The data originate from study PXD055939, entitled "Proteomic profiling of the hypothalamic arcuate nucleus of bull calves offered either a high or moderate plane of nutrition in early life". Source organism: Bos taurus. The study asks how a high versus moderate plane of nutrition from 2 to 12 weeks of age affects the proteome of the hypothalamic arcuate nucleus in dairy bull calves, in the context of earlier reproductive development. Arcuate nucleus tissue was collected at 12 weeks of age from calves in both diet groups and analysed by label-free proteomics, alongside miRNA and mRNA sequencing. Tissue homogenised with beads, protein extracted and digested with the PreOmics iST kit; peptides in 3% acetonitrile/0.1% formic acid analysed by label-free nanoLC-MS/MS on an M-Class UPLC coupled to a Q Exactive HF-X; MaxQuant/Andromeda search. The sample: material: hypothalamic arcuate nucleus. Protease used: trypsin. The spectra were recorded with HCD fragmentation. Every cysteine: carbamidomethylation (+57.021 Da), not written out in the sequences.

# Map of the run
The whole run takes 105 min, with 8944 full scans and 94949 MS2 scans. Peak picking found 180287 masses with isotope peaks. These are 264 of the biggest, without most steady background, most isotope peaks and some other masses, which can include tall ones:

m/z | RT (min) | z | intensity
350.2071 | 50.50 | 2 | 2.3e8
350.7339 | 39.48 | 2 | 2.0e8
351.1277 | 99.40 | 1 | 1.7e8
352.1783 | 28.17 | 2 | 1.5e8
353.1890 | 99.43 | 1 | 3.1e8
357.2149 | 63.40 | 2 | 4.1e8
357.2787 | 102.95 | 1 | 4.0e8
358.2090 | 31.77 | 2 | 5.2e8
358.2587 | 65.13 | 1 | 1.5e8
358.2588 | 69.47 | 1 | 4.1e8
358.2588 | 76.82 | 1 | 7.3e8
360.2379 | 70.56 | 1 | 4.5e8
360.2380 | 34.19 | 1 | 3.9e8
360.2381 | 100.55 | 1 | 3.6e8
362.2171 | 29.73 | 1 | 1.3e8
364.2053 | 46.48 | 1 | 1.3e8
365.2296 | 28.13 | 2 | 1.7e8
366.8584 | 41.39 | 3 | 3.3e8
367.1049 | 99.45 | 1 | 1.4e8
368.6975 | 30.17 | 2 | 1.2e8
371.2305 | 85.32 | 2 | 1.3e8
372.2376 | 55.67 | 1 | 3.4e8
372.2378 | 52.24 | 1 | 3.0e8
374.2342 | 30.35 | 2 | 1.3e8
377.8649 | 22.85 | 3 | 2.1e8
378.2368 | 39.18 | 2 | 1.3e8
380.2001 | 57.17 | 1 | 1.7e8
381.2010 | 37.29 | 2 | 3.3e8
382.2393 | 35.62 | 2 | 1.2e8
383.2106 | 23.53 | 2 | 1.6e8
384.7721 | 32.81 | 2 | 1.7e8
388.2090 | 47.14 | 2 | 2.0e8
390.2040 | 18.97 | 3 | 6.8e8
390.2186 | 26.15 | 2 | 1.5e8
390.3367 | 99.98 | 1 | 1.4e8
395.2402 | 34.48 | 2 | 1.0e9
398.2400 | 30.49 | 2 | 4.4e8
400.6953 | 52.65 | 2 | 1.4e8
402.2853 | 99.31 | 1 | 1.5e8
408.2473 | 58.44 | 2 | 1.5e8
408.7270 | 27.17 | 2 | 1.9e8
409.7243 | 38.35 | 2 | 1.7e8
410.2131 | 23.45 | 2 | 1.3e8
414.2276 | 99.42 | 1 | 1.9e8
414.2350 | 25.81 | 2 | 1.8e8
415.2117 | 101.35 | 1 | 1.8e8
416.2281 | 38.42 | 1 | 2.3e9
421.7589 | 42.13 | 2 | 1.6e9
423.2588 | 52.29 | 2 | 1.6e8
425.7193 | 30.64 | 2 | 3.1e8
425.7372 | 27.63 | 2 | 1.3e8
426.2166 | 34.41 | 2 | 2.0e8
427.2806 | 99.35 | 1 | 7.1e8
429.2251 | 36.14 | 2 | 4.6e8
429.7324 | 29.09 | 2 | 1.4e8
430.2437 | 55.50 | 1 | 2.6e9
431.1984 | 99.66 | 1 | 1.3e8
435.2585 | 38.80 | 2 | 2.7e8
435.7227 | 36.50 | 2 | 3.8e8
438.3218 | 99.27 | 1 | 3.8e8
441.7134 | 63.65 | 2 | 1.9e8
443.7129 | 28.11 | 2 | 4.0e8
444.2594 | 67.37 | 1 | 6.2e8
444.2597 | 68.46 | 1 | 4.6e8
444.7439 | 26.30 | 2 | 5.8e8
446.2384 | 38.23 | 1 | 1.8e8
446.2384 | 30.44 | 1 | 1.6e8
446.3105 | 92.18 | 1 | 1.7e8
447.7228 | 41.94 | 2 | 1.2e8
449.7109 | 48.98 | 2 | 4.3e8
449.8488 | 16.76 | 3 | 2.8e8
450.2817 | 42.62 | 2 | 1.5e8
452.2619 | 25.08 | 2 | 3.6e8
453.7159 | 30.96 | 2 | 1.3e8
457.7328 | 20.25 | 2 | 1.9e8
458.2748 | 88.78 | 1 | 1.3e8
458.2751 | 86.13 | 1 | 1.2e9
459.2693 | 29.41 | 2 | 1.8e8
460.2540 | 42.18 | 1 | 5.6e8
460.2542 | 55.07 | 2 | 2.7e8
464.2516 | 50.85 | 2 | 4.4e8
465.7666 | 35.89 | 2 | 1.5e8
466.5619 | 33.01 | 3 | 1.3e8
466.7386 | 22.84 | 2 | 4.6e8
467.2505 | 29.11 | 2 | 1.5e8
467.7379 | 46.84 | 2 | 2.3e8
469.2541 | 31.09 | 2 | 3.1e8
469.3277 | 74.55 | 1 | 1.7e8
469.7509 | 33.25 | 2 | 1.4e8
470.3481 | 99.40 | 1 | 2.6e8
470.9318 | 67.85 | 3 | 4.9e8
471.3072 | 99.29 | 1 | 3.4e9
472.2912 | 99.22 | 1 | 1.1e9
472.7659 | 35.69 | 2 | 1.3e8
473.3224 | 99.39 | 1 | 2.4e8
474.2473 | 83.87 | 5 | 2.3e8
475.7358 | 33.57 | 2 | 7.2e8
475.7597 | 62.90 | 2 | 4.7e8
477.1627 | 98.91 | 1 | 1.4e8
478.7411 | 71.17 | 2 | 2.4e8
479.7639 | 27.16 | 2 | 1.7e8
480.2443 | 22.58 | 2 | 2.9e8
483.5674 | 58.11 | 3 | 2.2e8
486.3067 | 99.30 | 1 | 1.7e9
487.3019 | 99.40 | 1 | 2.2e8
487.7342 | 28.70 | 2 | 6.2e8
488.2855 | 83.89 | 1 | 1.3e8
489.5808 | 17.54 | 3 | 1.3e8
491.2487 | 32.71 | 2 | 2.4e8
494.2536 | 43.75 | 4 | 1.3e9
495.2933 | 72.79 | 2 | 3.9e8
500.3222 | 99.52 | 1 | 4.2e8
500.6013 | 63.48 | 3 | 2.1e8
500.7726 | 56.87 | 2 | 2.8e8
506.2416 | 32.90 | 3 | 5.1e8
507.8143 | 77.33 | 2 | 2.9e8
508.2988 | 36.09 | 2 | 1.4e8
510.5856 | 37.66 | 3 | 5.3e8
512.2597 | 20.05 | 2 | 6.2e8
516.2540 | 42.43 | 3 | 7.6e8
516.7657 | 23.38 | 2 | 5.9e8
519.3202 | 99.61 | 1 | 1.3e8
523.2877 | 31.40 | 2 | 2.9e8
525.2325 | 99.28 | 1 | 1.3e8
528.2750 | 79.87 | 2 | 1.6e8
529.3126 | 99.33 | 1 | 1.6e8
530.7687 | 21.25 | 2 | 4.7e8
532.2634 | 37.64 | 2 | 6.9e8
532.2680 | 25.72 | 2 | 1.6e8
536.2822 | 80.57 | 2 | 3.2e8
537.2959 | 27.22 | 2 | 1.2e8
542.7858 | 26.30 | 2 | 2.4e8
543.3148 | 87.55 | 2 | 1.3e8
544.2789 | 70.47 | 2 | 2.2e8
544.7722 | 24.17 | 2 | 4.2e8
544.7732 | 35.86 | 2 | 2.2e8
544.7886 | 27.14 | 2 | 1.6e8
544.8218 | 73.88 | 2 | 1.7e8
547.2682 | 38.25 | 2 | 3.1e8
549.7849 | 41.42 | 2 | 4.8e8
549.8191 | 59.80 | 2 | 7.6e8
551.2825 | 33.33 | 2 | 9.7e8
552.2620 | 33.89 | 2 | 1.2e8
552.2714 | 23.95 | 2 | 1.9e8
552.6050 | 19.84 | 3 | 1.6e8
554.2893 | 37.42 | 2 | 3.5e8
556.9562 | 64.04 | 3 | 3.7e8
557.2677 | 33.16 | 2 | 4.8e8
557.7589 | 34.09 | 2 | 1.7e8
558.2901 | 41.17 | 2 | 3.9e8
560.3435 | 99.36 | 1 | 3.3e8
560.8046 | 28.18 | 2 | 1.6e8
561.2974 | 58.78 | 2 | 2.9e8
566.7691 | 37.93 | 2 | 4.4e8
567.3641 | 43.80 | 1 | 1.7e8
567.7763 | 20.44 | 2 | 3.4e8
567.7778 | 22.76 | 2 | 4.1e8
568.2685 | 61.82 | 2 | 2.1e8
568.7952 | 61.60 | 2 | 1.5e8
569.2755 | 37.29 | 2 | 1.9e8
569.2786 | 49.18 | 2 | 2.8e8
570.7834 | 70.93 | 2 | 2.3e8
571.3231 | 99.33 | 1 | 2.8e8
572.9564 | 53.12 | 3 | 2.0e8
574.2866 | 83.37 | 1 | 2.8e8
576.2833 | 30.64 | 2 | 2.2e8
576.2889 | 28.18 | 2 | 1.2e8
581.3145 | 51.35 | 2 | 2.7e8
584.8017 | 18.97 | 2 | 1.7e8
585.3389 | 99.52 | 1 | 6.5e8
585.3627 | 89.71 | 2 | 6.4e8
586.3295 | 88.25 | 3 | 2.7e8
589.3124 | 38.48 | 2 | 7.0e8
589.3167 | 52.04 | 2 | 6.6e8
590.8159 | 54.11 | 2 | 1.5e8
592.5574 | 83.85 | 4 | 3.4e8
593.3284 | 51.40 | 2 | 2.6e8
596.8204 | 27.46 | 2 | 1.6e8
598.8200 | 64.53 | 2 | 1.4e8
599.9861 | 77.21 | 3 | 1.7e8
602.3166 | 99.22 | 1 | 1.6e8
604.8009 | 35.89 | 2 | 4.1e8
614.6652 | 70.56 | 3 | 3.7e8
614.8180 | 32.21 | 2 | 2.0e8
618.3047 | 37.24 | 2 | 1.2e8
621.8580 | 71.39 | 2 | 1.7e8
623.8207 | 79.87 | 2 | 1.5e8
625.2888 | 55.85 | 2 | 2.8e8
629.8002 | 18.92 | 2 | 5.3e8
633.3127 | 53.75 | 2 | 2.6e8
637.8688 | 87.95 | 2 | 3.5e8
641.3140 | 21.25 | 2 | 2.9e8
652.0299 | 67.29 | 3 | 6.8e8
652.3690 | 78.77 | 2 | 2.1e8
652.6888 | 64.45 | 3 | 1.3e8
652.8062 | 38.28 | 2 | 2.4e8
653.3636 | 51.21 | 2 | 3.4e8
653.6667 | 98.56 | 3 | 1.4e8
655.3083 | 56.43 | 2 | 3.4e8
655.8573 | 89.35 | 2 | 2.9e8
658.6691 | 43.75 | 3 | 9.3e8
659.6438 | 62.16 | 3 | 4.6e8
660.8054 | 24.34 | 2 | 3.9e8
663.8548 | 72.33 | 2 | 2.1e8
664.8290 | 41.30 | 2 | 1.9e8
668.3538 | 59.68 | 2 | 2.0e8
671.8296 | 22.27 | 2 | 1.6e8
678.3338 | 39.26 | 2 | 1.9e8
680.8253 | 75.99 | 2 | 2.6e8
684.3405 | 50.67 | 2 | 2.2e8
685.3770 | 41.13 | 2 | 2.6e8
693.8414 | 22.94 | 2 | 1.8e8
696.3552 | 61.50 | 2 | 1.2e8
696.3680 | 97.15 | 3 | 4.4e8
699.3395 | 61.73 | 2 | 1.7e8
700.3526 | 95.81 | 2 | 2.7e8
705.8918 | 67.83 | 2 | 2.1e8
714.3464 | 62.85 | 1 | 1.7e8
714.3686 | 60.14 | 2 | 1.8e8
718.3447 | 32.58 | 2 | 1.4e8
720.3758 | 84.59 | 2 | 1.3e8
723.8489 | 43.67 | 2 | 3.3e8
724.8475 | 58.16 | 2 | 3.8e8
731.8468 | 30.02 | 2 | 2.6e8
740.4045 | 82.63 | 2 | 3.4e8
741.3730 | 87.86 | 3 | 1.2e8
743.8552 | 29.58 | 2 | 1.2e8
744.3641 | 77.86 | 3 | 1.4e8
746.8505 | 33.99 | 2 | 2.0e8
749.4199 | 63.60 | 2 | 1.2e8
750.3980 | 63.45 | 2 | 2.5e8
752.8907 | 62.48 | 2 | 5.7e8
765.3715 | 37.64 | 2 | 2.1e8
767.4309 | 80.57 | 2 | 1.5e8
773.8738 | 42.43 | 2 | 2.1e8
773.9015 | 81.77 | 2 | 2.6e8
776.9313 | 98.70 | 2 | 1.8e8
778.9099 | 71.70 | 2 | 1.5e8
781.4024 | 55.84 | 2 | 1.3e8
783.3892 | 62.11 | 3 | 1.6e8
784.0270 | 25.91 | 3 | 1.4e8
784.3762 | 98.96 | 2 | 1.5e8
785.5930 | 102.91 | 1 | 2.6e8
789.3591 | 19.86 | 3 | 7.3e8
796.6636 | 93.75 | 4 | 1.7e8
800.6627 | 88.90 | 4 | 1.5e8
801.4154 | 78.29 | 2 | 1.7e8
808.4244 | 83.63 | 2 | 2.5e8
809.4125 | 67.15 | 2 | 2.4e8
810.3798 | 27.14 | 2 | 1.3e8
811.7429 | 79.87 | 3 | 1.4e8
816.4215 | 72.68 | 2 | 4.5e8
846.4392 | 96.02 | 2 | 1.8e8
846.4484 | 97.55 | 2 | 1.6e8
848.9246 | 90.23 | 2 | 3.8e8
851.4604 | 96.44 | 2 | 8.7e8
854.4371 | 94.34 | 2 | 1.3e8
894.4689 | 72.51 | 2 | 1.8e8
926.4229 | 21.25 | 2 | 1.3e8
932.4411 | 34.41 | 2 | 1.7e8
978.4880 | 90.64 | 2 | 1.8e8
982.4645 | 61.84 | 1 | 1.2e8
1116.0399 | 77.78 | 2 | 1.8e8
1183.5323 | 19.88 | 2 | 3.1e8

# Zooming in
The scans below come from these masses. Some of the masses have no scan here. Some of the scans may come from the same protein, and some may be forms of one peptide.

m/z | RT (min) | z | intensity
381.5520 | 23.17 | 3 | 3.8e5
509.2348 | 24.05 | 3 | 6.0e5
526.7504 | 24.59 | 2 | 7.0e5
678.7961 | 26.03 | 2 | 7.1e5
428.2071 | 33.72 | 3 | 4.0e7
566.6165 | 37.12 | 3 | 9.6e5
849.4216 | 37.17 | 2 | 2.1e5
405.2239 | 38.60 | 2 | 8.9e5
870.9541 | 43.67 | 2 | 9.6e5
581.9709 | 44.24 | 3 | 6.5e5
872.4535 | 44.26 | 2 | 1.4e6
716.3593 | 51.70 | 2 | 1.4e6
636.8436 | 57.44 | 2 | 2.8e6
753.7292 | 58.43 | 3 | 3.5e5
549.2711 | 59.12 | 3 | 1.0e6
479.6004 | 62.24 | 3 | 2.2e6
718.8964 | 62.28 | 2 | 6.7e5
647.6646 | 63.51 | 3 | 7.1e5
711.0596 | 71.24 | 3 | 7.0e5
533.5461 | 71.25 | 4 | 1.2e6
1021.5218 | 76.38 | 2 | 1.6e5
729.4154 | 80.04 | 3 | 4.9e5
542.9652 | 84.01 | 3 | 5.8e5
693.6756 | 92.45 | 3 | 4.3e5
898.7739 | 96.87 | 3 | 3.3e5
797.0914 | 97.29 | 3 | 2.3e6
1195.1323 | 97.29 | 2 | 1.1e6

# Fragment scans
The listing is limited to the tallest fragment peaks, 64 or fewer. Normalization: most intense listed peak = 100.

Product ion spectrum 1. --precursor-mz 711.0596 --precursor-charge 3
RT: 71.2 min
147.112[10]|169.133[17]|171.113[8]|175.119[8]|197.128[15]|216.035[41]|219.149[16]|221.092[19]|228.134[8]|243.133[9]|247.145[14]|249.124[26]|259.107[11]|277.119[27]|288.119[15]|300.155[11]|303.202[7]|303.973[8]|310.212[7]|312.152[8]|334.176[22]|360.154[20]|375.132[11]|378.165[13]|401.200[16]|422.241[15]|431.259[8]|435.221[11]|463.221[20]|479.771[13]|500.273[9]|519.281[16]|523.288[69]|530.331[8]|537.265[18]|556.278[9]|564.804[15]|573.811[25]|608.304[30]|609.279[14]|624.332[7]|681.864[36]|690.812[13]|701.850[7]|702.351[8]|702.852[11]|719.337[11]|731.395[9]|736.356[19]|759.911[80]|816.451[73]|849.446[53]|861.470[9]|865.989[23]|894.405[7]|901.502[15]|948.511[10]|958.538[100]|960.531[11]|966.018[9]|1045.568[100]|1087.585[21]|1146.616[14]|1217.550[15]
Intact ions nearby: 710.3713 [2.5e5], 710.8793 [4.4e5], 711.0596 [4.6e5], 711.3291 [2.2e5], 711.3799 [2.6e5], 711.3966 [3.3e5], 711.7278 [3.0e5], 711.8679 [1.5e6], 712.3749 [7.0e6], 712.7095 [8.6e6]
Candidate sequences:
- LSEAVLGVPLDGGDRHGAVLR (probable, 90%)
From: ATP-dependent (S)-NAD(P)H-hydrate dehydratase (NAXD, E1BNQ4)
Fragment ions:
175.119,y(1)
519.281,y(10)++
681.864,y(13)++
731.395,y(14)++
759.911,y(15)++
816.451,y(16)++
865.989,y(17)++
901.502,y(18)++
966.018,y(19)++
401.200,b(4)
500.273,b(5)
624.332,y(12)-H2O++
312.152,b(3)-H2O
228.134,int. GAV
288.119,int. SEA
300.155,int. EAV
310.212,int. VPL

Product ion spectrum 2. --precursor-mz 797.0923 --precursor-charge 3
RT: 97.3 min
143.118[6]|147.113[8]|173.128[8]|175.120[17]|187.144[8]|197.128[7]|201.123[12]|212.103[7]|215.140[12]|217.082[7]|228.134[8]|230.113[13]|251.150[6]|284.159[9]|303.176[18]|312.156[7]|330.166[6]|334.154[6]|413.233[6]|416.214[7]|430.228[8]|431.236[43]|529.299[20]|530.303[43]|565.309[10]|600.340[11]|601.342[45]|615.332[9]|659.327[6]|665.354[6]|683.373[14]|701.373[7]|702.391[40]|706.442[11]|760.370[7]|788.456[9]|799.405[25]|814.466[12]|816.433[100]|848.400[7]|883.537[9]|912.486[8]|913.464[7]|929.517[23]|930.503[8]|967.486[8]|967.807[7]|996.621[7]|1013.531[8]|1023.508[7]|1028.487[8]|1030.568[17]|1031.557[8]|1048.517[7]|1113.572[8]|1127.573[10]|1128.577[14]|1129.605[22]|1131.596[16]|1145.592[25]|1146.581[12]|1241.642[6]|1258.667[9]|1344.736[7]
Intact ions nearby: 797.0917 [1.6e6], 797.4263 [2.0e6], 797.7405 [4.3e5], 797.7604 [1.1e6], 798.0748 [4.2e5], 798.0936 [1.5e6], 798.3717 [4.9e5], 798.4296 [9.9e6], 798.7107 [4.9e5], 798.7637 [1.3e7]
Candidate sequences:
- LSTQVATLTSELDTLNTAVQQR (confident, 99%)
From: Nuclear mitotic apparatus protein 1 (NUMA1, A0ABI0P0E9)
Fragment ions:
175.120,y(1)
303.176,y(2)
431.236,y(3)
530.303,y(4)
601.342,y(5)
702.391,y(6)
816.433,y(7)
929.517,y(8)
1030.568,y(9)
1145.592,y(10)
1258.667,y(11)
201.123,b(2)
430.228,b(4)
529.299,b(5)
600.340,b(6)
701.373,b(7)
814.466,b(8)
1131.596,b(11)
799.405,y(7)-NH3
912.486,y(8)-NH3
1013.531,y(9)-NH3
1127.573,y(10)-H2O
1128.577,y(10)-NH3
1241.642,y(11)-NH3
1129.605,y(21)-H2O++
284.159,b(3)-H2O
683.373,b(7)-H2O
1113.572,b(11)-H2O
173.128,a(2)
187.144,int. TL-CO
197.128,int. TL-H2O
212.103,int. TQ-H2O
215.140,int. TL
217.082,int. SE
228.134,int. QV
230.113,int. TQ
312.156,int. SEL-H2O
330.166,int. SEL
416.214,int. STQV

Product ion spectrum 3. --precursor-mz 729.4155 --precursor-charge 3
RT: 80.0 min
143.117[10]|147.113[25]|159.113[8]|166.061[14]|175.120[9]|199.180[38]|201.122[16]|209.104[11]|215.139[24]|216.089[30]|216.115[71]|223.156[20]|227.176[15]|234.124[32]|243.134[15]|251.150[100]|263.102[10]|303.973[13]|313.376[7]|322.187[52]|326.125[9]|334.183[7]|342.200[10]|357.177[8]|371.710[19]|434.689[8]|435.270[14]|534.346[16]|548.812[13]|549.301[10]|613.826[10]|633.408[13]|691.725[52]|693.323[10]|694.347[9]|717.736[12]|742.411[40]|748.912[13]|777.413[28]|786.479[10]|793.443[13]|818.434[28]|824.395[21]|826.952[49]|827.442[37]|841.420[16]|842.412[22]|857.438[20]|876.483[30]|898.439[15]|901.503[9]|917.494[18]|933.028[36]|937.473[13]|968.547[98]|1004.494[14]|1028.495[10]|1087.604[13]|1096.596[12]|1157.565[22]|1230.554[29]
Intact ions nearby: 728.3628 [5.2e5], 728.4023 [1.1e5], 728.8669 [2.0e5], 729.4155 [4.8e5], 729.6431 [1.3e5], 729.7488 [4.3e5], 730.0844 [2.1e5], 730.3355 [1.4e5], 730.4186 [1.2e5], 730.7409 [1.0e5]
Candidate sequences:
- LHALVVGPGLGRDDALLENVK (probable, 90%)
From: ATP-dependent (S)-NAD(P)H-hydrate dehydratase (NAXD, E1BNQ4)
Fragment ions:
147.113,y(1)
786.479,y(7)
901.503,y(8)
748.912,y(14)++
777.413,y(15)++
826.952,y(16)++
876.483,y(17)++
933.028,y(18)++
968.547,y(19)++
251.150,b(2)
322.187,b(3)
435.270,b(4)
534.346,b(5)
633.408,b(6)
818.434,y(16)-NH3++
223.156,a(2)
357.177,int. LEN

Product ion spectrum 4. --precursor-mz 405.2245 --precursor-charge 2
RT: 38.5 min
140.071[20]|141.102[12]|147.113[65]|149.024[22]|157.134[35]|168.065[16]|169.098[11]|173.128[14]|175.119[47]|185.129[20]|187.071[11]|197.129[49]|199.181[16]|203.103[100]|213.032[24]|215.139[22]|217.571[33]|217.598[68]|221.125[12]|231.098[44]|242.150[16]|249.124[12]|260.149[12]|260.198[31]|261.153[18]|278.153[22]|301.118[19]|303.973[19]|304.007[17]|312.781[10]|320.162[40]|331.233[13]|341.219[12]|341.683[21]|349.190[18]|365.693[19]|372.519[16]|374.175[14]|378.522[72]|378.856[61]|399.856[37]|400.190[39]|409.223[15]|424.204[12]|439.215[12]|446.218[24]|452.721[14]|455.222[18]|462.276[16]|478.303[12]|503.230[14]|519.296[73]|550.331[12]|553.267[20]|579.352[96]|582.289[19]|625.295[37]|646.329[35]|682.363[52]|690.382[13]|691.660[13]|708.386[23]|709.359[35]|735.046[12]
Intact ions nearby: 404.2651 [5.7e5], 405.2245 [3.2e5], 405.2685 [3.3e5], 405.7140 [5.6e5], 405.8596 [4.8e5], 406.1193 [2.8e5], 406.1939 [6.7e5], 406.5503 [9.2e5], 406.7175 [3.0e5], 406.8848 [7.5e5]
Candidate sequences:
- TETFAIK (confident, 99%)
From: Roundabout guidance receptor 1 (ROBO1, A0AAA9SYD9)
Fragment ions:
147.113,y(1)
260.198,y(2)
331.233,y(3)
478.303,y(4)
579.352,y(5)
231.098,b(2)
690.382,y(6)-H2O
203.103,a(2)
320.162,int. TFA

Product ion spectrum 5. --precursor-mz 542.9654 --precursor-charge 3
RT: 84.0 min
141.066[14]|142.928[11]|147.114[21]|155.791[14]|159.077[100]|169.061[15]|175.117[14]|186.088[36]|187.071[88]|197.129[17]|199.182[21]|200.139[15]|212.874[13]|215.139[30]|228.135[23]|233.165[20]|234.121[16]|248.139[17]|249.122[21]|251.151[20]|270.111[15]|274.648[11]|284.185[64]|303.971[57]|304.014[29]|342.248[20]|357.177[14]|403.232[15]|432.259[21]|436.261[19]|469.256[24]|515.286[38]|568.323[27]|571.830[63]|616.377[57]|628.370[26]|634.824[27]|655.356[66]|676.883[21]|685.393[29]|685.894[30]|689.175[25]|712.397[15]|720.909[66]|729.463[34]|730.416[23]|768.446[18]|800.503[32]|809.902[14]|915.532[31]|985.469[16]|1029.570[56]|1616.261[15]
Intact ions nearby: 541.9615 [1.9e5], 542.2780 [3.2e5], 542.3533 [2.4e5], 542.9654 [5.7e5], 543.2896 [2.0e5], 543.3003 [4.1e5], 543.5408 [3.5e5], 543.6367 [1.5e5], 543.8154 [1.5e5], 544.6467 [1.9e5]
Candidate sequences:
- DAANLLNDALAIREK (confident, 99%)
From: Kinesin light chain (KLC1, A0AAA9SC40)
Fragment ions:
147.114,y(1)
432.259,y(3)
616.377,y(5)
729.463,y(6)
800.503,y(7)
915.532,y(8)
1029.570,y(9)
515.286,y(9)++
571.830,y(10)++
628.370,y(11)++
685.393,y(12)++
720.909,y(13)++
187.071,b(2)
676.883,y(12)-NH3++
712.397,y(13)-NH3++
169.061,b(2)-H2O
159.077,a(2)
186.088,int. AN
200.139,int. NL-CO
228.135,int. NL
685.894,y(12)++ M+1
Another precursor seems to contribute: EGELSVFFR [z=2] - y(1) 175.117, y(3) 469.256, y(4) 568.323, y(5) 655.356, y(6) 768.446

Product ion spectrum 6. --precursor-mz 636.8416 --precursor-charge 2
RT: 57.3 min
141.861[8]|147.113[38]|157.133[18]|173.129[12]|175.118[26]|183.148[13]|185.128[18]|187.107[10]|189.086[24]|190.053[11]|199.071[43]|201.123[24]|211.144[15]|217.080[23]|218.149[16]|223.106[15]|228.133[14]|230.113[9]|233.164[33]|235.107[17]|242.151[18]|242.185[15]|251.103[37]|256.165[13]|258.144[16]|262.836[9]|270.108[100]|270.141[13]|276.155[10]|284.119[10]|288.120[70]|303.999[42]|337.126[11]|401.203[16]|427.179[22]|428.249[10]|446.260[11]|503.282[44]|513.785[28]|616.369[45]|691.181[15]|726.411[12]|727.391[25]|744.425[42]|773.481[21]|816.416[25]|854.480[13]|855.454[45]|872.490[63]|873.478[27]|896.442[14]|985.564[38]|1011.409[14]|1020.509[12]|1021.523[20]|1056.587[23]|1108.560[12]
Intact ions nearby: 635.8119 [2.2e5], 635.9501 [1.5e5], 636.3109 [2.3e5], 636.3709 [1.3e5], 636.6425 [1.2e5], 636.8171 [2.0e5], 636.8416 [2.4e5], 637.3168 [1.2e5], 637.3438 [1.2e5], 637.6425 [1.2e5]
Candidate sequences:
- DTALQQLGAVEK (confident, 99%)
From: Nuclear mitotic apparatus protein 1 (NUMA1, A0ABI0P0E9)
Fragment ions:
147.113,y(1)
276.155,y(2)
446.260,y(4)
503.282,y(5)
616.369,y(6)
744.425,y(7)
872.490,y(8)
985.564,y(9)
1056.587,y(10)
217.080,b(2)
288.120,b(3)
401.203,b(4)
258.144,y(2)-H2O
428.249,y(4)-H2O
726.411,y(7)-H2O
727.391,y(7)-NH3
854.480,y(8)-H2O
855.454,y(8)-NH3
199.071,b(2)-H2O
270.108,b(3)-H2O
1108.560,b(11)-H2O
189.086,a(2)
157.133,int. AL-CO
185.128,int. AL
228.133,int. GAV
242.151,int. LQ

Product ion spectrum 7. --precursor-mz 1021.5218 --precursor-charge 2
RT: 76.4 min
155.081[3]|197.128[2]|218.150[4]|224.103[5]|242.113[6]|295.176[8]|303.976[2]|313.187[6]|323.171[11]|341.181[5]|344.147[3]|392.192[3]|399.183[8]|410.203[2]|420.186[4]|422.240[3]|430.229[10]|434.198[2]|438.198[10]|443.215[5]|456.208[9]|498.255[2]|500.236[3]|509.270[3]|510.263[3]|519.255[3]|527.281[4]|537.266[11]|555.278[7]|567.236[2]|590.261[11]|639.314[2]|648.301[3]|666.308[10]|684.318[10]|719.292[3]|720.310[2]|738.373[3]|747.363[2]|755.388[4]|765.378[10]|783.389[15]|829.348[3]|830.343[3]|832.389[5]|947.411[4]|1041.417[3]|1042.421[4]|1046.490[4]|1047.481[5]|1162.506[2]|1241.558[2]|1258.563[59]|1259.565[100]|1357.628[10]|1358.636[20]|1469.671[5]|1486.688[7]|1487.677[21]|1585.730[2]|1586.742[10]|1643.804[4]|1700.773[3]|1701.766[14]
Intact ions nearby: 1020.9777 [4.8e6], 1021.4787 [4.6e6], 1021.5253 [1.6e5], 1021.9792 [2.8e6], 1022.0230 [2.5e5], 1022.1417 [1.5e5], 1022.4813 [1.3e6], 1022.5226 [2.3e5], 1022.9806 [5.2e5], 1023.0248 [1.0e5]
Candidate sequences:
- VGADLSHVFCTQEAAPVIK (possible, 60%)
- something unlisted (possible, 40%)
From: ATP-dependent (S)-NAD(P)H-hydrate dehydratase (NAXD, E1BNQ4), if the peptide is right
Fragment ions:
1586.742,b(15)
Another precursor seems to contribute: GPSVDVEVPDVDLECPDAK [z=2] - b(2) 155.081, y(2) 218.150, b(3) 242.113, b(4) 341.181, y(4) 430.229, b(5) 456.208, b(6) 555.278, y(5) 590.261, b(7) 684.318, b(8) 783.389, y(7) 832.389, y(8) 947.411, y(11) 1258.563, y(12) 1357.628, y(15) 1700.773

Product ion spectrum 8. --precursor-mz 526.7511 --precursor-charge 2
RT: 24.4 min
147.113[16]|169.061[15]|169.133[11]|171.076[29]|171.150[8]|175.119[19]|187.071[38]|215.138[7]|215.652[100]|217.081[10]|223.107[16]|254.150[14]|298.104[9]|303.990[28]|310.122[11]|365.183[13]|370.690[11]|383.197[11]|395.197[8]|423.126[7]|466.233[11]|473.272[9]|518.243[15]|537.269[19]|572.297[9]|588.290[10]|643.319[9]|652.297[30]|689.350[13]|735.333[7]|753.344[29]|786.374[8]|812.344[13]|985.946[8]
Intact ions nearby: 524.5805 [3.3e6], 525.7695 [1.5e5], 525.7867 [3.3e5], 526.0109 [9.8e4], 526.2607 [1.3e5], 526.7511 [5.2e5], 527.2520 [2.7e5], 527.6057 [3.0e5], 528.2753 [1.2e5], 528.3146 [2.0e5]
Candidate sequences:
- EGITDAATM(ox)K (confident, 99%)
From: non-specific serine/threonine protein kinase (AKT3, A0AAA9SCB5)
Fragment ions:
147.113,y(1)
395.197,y(3)
466.233,y(4)
537.269,y(5)
652.297,y(6)
753.344,y(7)
187.071,b(2)
473.272,y(5)-CH4SO
689.350,y(7)-CH4SO
735.333,y(7)-H2O
169.061,b(2)-H2O

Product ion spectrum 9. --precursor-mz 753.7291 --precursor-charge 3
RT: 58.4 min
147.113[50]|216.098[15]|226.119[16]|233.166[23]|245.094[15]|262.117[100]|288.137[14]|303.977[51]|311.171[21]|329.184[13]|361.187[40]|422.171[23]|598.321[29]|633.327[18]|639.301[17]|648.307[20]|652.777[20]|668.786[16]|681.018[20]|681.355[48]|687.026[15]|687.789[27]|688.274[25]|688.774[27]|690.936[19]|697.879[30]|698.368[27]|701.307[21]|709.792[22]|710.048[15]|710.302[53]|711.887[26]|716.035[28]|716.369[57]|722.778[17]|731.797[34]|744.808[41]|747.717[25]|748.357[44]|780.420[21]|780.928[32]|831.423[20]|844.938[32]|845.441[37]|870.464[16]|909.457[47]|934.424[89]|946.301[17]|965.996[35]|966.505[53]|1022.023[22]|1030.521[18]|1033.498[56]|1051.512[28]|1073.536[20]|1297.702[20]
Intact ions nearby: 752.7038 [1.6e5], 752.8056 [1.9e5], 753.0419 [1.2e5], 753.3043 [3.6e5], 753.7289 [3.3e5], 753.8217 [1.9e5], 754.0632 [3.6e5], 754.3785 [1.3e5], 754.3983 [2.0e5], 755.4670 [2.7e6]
Candidate sequences:
- LSQLEEHLAQLRENPPQEK (probable, 90%)
From: Nuclear mitotic apparatus protein 1 (NUMA1, A0ABI0P0E9)
Fragment ions:
147.113,y(1)
598.321,y(5)
711.887,y(12)++
780.420,y(13)++
844.938,y(14)++
909.457,y(15)++
965.996,y(16)++
687.026,y(17)+++
1073.536,y(18)++
716.035,y(18)+++
329.184,b(3)
831.423,b(14)++
311.171,b(3)-H2O
747.717,precursor-H2O+++
716.369,y(18)+++ M+1
780.928,y(13)++ M+1
845.441,y(14)++ M+1
966.505,y(16)++ M+1

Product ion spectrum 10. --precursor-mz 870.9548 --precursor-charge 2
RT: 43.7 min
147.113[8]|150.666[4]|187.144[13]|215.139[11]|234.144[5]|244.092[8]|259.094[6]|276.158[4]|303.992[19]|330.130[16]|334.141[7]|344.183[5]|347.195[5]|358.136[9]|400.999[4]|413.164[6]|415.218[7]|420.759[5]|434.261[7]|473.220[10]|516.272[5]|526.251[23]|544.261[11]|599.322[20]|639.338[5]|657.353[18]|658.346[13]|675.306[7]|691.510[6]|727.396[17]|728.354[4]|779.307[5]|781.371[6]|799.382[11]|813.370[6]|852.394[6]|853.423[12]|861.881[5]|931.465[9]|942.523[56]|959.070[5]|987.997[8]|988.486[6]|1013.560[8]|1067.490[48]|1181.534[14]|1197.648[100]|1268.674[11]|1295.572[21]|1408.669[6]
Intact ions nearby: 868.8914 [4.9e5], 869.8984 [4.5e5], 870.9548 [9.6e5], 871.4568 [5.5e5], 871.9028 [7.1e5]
Candidate sequences:
- TLEEAPSAPPQSVTVSK (confident, 99%)
From: Roundabout guidance receptor 1 (ROBO1, A0AAA9SYD9)
Fragment ions:
147.113,y(1)
234.144,y(2)
434.261,y(4)
942.523,y(9)
1013.560,y(10)
1197.648,y(12)
599.322,y(12)++
1268.674,y(13)
215.139,b(2)
344.183,b(3)
473.220,b(4)
544.261,b(5)
728.354,b(7)
799.382,b(8)
526.251,b(5)-H2O
781.371,b(8)-H2O
187.144,a(2)
259.094,int. EE
330.130,int. EEA
Another precursor seems to contribute: VSM(ox)INNPSEDISYEK [z=2] - y(2) 276.158, b(3) 334.141, y(5) 639.338, y(9) 1067.490, y(10) 1181.534, y(11) 1295.572

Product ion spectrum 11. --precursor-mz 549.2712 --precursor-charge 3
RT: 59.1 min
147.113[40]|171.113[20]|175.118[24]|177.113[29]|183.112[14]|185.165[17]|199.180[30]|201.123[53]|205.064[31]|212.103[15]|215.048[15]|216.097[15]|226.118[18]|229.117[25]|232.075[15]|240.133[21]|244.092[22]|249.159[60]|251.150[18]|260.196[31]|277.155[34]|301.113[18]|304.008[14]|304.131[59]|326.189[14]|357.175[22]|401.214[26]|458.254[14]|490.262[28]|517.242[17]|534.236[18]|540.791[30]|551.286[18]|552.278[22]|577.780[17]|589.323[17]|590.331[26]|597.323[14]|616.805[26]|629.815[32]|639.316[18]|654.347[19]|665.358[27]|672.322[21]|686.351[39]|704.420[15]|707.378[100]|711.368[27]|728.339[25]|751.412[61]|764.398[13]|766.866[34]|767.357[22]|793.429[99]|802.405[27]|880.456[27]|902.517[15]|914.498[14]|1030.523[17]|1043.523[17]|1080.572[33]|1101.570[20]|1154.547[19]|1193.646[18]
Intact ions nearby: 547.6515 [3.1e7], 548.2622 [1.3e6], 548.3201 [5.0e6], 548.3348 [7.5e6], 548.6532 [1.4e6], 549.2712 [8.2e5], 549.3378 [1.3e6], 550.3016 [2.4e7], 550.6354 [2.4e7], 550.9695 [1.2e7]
Candidate sequences:
- LGDQMADLHLYNQK (confident, 99%)
From: protein-ribulosamine 3-kinase (FN3K, A0AAA9TNS6)
Fragment ions:
147.113,y(1)
552.278,y(4)
665.358,y(5)
802.405,y(6)
458.254,y(7)++
1030.523,y(8)
1101.570,y(9)
551.286,y(9)++
616.805,y(10)++
766.866,y(13)++
171.113,b(2)
672.322,y(11)-NH3++

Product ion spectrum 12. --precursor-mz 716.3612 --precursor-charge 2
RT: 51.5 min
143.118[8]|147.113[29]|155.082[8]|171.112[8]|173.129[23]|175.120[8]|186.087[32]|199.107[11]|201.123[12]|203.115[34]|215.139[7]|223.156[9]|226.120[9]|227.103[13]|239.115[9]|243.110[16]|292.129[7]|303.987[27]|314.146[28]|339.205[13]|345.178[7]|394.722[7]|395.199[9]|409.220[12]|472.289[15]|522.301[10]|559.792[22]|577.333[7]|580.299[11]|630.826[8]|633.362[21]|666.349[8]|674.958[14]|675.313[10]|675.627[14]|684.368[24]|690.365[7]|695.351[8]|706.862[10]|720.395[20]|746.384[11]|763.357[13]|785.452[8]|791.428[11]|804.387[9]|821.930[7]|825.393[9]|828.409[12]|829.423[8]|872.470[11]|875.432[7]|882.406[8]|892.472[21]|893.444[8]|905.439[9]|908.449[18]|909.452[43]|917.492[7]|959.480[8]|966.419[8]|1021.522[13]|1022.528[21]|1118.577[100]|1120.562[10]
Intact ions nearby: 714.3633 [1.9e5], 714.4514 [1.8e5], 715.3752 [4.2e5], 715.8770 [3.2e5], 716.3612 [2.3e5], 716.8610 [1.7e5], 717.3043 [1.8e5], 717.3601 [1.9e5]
Candidate sequences:
- AGGQPETASPELFK (confident, 99%)
From: Nuclear mitotic apparatus protein 1 (NUMA1, A0ABI0P0E9)
Fragment ions:
147.113,y(1)
633.362,y(5)
720.395,y(6)
791.428,y(7)
892.472,y(8)
1021.522,y(9)
1118.577,y(10)
559.792,y(10)++
186.087,b(3)
314.146,b(4)
243.110,int. GGQ

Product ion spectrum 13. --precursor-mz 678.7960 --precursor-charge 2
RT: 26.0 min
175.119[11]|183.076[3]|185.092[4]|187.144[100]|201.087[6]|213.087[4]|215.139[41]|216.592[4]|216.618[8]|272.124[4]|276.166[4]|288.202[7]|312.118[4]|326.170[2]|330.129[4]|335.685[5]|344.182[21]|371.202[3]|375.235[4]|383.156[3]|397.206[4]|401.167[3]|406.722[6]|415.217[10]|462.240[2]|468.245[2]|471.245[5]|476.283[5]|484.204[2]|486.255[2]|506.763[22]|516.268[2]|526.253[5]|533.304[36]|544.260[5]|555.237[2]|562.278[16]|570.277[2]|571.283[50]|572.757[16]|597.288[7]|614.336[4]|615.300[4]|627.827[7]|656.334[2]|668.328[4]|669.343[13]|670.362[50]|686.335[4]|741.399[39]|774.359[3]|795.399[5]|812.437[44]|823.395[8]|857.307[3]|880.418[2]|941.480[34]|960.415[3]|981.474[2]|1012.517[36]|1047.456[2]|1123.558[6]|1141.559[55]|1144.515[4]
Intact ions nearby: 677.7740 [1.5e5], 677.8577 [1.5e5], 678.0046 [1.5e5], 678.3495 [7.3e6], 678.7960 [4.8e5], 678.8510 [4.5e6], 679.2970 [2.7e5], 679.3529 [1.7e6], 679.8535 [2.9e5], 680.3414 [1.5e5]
Candidate sequences:
- PDPSGECNPDLR (probable, 85%)
- something unlisted (unlikely, 15%)
From: Histone-binding protein RBBP4 (RBBP4, Q3MHL3) (or a close relative)
Fragment ions:
175.119,y(1)
288.202,y(2)
614.336,y(5)
774.359,y(6)
960.415,y(8)
1047.456,y(9)
1144.515,y(10)
572.757,y(10)++
213.087,b(2)
857.307,b(8)
597.288,y(5)-NH3
185.092,a(2)

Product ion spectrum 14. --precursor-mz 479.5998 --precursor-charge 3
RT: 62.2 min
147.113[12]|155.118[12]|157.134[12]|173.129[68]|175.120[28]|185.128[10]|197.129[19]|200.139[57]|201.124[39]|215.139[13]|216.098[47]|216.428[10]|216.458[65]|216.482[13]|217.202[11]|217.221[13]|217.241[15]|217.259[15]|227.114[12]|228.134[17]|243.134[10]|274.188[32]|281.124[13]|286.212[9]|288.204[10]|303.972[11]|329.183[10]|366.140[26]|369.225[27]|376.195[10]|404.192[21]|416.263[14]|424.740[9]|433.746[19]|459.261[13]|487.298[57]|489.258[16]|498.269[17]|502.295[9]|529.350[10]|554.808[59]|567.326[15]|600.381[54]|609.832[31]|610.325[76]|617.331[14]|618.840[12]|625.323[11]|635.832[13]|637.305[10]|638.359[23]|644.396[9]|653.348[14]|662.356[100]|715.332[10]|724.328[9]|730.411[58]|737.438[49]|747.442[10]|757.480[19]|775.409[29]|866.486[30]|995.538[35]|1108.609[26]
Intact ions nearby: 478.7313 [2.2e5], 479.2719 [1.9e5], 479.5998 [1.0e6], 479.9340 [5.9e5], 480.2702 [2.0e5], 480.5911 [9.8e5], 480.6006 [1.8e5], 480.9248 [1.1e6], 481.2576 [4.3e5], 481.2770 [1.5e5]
Relative to scan 9, the neutral mass is about 822.39 Da lighter. Recurring here: scan 9's b(3). Moved by the same mass, divided by the ion's charge: scan 9's y(13)++ to 369.225 (y(6)++ here), y(14)++ to 433.746 (y(7)++ here), y(15)++ to 498.269 (y(8)++ here), y(16)++ to 554.808 (y(9)++ here), y(18)++ to 662.356 (y(11)++ here).
Candidate sequences:
- LSQLEEHLAQLR (confident, 99%)
From: Nuclear mitotic apparatus protein 1 (NUMA1, A0ABI0P0E9)
Fragment ions:
175.120,y(1)
288.204,y(2)
416.263,y(3)
487.298,y(4)
600.381,y(5)
737.438,y(6)
369.225,y(6)++
866.486,y(7)
433.746,y(7)++
995.538,y(8)
498.269,y(8)++
1108.609,y(9)
554.808,y(9)++
618.840,y(10)++
662.356,y(11)++
201.124,b(2)
329.183,b(3)
424.740,y(7)-H2O++
489.258,y(8)-H2O++
609.832,y(10)-H2O++
610.325,y(10)-NH3++
653.348,y(11)-H2O++
173.129,a(2)
157.134,int. LA-CO
185.128,int. LA
215.139,int. LE-CO
216.098,int. SQ
243.134,int. LE

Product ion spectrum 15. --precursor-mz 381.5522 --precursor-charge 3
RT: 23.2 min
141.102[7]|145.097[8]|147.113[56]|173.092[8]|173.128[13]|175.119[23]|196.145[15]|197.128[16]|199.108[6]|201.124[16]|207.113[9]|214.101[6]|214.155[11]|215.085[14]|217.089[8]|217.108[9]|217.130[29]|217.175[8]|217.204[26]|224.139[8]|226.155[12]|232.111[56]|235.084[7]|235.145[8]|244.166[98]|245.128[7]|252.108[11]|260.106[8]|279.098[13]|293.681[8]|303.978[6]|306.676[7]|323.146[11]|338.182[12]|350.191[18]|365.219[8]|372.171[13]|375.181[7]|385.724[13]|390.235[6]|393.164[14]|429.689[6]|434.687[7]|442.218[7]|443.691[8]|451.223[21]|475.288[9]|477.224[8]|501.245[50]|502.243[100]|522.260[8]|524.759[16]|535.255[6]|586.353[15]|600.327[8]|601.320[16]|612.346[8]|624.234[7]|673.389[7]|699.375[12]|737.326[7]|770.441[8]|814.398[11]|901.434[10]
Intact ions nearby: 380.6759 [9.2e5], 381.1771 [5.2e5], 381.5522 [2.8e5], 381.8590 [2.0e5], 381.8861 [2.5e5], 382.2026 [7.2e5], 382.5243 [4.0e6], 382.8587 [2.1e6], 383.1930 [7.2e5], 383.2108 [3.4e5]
Candidate sequences: no peptide assigned

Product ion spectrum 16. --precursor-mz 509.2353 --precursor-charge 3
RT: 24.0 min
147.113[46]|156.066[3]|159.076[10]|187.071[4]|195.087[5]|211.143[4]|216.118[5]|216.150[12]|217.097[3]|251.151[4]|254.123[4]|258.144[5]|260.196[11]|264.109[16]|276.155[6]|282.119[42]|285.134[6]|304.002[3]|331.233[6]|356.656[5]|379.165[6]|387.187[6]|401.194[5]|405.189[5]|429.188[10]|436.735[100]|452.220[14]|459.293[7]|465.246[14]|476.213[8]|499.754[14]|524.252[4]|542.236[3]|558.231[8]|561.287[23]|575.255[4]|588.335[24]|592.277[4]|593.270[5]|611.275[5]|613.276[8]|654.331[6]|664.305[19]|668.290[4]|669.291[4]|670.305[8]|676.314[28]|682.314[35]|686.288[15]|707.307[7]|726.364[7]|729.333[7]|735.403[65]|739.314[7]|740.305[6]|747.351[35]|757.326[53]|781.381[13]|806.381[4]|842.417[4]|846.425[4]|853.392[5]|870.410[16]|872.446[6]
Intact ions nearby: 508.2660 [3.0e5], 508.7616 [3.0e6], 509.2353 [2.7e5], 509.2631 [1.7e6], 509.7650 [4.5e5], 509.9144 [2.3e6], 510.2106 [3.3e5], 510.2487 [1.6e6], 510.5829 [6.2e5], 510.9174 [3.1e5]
Candidate sequences:
- DADLHHVACNM(ox)VK (possible, 60%)
- something unlisted (possible, 40%)
From: Chromosome 3 C1orf50 homolog (C3H1orf50, A0AAA9S6E2), if the peptide is right
Fragment ions:
147.113,y(1)
670.305,y(11)++
187.071,b(2)
558.231,b(10)-H2O++
159.076,a(2)

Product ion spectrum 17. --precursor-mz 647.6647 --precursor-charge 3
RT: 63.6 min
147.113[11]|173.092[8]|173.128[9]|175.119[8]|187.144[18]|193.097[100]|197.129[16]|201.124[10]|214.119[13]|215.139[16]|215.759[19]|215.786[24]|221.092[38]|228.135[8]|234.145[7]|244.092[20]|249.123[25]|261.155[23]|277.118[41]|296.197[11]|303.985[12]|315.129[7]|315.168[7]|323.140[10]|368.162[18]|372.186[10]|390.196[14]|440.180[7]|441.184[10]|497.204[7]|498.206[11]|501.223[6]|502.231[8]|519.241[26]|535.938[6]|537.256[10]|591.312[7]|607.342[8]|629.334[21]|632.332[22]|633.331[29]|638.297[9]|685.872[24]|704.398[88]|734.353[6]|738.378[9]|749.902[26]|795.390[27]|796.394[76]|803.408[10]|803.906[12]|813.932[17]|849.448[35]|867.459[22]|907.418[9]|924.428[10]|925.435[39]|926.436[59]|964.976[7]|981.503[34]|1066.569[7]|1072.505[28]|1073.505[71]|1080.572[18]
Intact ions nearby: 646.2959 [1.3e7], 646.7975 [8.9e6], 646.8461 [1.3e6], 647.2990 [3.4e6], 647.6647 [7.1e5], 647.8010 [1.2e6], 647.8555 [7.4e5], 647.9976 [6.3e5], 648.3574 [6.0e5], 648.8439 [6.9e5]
Candidate sequences:
- DQAQQLAAAAEEREAALR (probable, 90%)
From: Nuclear mitotic apparatus protein 1 (NUMA1, A0ABI0P0E9)
Fragment ions:
175.119,y(1)
629.334,y(12)++
685.872,y(13)++
749.902,y(14)++
813.932,y(15)++
849.448,y(16)++
244.092,b(2)
315.129,b(3)
Another precursor seems to contribute: GYFEYIEENK [z=2] - y(1) 147.113, b(2) 221.092, y(2) 261.155, b(3) 368.162, y(3) 390.196, b(4) 497.204, y(4) 519.241, y(6) 795.390, y(7) 924.428

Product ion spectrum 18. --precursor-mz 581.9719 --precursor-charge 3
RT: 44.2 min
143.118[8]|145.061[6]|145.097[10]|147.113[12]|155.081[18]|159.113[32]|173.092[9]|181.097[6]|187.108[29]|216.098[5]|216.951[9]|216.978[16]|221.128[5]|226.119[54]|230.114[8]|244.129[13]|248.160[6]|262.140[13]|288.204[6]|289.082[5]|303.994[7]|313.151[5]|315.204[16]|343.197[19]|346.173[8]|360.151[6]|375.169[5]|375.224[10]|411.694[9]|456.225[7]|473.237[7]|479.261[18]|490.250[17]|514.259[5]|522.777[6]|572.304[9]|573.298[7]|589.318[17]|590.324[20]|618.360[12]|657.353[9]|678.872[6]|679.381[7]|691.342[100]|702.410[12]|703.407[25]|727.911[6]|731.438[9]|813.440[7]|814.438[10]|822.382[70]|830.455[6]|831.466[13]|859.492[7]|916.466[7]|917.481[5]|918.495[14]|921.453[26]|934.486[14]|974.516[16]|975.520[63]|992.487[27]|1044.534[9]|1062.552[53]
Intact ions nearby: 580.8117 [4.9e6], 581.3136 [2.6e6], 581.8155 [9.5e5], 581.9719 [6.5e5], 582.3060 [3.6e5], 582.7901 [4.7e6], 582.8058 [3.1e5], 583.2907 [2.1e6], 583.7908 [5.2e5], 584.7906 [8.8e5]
Candidate sequences:
- QQAQTEQAQLTQTLR (probable, 90%)
From: Nuclear mitotic apparatus protein 1 (NUMA1, A0ABI0P0E9)
Fragment ions:
288.204,y(2)
618.360,y(5)
731.438,y(6)
859.492,y(7)
456.225,b(4)
Another precursor seems to contribute: VSGSQIVDIDK [z=2] - y(1) 147.113, b(2) 187.108, b(3) 244.129, y(2) 262.140, y(3) 375.224, y(4) 490.250, b(6) 572.304, y(5) 589.318, y(6) 702.410, y(9) 974.516

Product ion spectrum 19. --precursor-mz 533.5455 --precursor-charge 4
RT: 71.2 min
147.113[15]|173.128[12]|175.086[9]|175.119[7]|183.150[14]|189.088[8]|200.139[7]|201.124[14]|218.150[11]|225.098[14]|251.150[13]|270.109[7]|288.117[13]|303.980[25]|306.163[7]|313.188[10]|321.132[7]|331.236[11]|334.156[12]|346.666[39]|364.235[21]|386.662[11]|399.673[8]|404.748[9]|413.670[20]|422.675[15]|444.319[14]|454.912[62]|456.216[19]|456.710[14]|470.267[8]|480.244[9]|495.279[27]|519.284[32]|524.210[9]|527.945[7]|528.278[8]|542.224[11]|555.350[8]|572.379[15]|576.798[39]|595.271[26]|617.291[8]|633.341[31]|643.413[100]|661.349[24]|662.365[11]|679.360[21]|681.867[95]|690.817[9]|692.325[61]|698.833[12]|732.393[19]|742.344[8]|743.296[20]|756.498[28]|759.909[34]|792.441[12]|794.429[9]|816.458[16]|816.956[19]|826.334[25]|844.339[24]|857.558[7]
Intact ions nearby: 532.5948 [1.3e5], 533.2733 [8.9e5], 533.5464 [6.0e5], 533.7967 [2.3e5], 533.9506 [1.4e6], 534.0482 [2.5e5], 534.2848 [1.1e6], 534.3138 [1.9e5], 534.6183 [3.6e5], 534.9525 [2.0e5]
Same neutral mass as scan 1, in a different charge state and at about the same time. The peaks in common include that scan's y(1), y(10)++, y(13)++, y(15)++ and y(16)++.
Candidate sequences:
- LSEAVLGVPLDGGDRHGAVLR (probable, 90%)
From: ATP-dependent (S)-NAD(P)H-hydrate dehydratase (NAXD, E1BNQ4)
Fragment ions:
175.119,y(1)
404.748,y(7)++
519.284,y(10)++
576.798,y(11)++
633.341,y(12)++
681.867,y(13)++
454.912,y(13)+++
759.909,y(15)++
816.458,y(16)++
201.124,b(2)
173.128,a(2)
270.109,int. SEA-H2O
288.117,int. SEA
816.956,y(16)++ M+1
Another precursor seems to contribute: SHDTTSNTLAQLLAK [z=3] - y(1) 147.113, y(2) 218.150, b(2) 225.098, y(3) 331.236, y(4) 444.319, b(5) 542.224, y(5) 572.379, y(6) 643.413, b(7) 743.296, y(7) 756.498, b(8) 844.339

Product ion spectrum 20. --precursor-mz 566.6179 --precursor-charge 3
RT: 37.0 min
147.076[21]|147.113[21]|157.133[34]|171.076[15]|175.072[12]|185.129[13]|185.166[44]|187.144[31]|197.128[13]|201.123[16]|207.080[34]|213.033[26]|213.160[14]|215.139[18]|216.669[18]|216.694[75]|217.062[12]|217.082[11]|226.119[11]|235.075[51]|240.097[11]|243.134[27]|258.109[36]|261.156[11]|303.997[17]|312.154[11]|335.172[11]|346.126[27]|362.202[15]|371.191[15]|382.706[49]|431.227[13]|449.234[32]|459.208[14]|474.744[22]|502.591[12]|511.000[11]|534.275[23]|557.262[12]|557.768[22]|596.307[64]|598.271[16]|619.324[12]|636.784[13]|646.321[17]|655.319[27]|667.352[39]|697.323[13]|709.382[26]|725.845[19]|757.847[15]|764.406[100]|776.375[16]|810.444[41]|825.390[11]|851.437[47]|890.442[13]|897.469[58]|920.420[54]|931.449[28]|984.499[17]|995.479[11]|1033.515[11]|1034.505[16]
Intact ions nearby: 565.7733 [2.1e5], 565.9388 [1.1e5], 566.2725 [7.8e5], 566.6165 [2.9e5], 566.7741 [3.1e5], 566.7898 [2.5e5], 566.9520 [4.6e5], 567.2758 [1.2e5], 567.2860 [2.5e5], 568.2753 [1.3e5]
Candidate sequences:
- SSTISEELSPPSHQAK (probable, 90%)
From: Nuclear mitotic apparatus protein 1 (NUMA1, A0ABI0P0E9)
Fragment ions:
147.113,y(1)
667.352,y(6)
764.406,y(7)
382.706,y(7)++
851.437,y(8)
655.319,y(12)++
175.072,b(2)
776.375,b(15)++
201.123,y(2)-NH3
646.321,y(12)-H2O++
258.109,b(3)-H2O
371.191,b(4)-H2O
147.076,a(2)
346.126,int. SEE
459.208,int. ISEE

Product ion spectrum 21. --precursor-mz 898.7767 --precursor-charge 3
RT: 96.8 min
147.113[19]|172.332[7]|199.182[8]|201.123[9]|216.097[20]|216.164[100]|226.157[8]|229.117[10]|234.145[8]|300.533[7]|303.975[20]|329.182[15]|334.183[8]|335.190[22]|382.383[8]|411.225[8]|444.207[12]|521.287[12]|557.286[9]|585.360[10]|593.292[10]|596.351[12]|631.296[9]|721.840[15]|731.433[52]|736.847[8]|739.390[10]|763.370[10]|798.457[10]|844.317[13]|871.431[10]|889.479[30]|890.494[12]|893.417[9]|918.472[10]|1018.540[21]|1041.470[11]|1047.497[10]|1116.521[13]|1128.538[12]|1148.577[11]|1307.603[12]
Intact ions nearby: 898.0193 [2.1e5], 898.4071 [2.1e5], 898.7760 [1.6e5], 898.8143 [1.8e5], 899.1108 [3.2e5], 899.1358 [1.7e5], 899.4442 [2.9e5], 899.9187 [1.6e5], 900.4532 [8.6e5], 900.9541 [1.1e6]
Candidate sequences:
- SQLDLSIDSLDLSCEEGTPLSVTSK (probable, 90%)
From: Nuclear mitotic apparatus protein 1 (NUMA1, A0ABI0P0E9)
Fragment ions:
147.113,y(1)
234.145,y(2)
335.190,y(3)
521.287,y(5)
731.433,y(7)
1018.540,y(10)
1307.603,y(12)
216.097,b(2)
329.182,b(3)
444.207,b(4)
557.286,b(5)
739.390,b(7)-H2O

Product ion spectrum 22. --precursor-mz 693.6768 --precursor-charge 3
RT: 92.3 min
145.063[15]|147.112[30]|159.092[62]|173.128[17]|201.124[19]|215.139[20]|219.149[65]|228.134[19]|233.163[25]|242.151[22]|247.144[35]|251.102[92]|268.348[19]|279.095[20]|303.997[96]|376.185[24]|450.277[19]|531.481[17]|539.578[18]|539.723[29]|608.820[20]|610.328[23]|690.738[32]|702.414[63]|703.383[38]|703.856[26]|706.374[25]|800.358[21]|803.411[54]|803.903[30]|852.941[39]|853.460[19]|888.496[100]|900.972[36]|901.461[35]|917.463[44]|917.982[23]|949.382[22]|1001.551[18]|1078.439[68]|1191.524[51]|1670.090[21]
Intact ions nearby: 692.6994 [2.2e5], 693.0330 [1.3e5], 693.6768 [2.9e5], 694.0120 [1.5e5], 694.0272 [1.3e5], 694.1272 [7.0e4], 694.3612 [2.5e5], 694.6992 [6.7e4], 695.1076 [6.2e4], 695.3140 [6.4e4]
Candidate sequences:
- DYADREAQELWSQLQVK (probable, 90%)
From: protein-ribulosamine 3-kinase (FN3K, A0AAA9TNS6)
Fragment ions:
147.112,y(1)
702.414,y(6)
888.496,y(7)
900.972,y(15)++
279.095,b(2)
1078.439,b(9)
539.723,b(9)++
1191.524,b(10)
251.102,a(2)
159.092,immonium W

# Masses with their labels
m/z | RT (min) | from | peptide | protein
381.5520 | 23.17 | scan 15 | unknown | -
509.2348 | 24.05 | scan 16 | DADLHHVACNM(ox)VK (uncertain) | C3H1orf50, if the peptide is right
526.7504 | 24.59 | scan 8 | EGITDAATM(ox)K | AKT3
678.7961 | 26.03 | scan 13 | PDPSGECNPDLR | RBBP4 (or a close relative)
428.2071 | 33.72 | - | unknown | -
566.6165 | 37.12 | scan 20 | SSTISEELSPPSHQAK | NUMA1
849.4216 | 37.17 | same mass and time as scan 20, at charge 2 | SSTISEELSPPSHQAK | NUMA1
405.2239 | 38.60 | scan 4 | TETFAIK | ROBO1
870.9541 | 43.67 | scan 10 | TLEEAPSAPPQSVTVSK | ROBO1
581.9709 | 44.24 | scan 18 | QQAQTEQAQLTQTLR | NUMA1
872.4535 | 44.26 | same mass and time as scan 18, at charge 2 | QQAQTEQAQLTQTLR | NUMA1
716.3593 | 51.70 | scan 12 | AGGQPETASPELFK | NUMA1
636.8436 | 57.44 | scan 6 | DTALQQLGAVEK | NUMA1
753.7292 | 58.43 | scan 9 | LSQLEEHLAQLRENPPQEK | NUMA1
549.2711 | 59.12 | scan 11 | LGDQMADLHLYNQK | FN3K
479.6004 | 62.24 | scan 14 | LSQLEEHLAQLR | NUMA1
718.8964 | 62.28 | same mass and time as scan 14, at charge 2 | LSQLEEHLAQLR | NUMA1
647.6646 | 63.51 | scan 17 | DQAQQLAAAAEEREAALR | NUMA1
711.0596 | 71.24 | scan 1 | LSEAVLGVPLDGGDRHGAVLR | NAXD
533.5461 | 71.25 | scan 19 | LSEAVLGVPLDGGDRHGAVLR | NAXD
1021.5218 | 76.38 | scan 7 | VGADLSHVFCTQEAAPVIK (uncertain) | NAXD, if the peptide is right
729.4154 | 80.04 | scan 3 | LHALVVGPGLGRDDALLENVK | NAXD
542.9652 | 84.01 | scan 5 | DAANLLNDALAIREK | KLC1
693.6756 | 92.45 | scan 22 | DYADREAQELWSQLQVK | FN3K
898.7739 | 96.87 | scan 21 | SQLDLSIDSLDLSCEEGTPLSVTSK | NUMA1
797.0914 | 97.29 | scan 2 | LSTQVATLTSELDTLNTAVQQR | NUMA1
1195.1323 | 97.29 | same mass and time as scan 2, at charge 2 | LSTQVATLTSELDTLNTAVQQR | NUMA1

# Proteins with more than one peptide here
- Scans 1, 3 and 19: 2 peptides of ATP-dependent (S)-NAD(P)H-hydrate dehydratase (NAXD, E1BNQ4). These scans cover residues 127-147 and 195-215 of its 329 residues. Scan 7 may belong here too.
- Scans 2, 6, 9, 12, 14, 17, 18, 20 and 21: 9 peptides of Nuclear mitotic apparatus protein 1 (NUMA1, A0ABI0P0E9). These scans cover residues 161-176, 386-404, 495-516, 525-539, 579-596, 599-610, 925-938 and 1714-1738 of its 2114 residues.
- Scans 4 and 10: 2 peptides of Roundabout guidance receptor 1 (ROBO1, A0AAA9SYD9). These scans cover residues 619-625 and 773-789 of its 1653 residues.
- Scans 11 and 22: 2 peptides of protein-ribulosamine 3-kinase (FN3K, A0AAA9TNS6). These scans cover residues 103-116 and 183-199 of its 309 residues.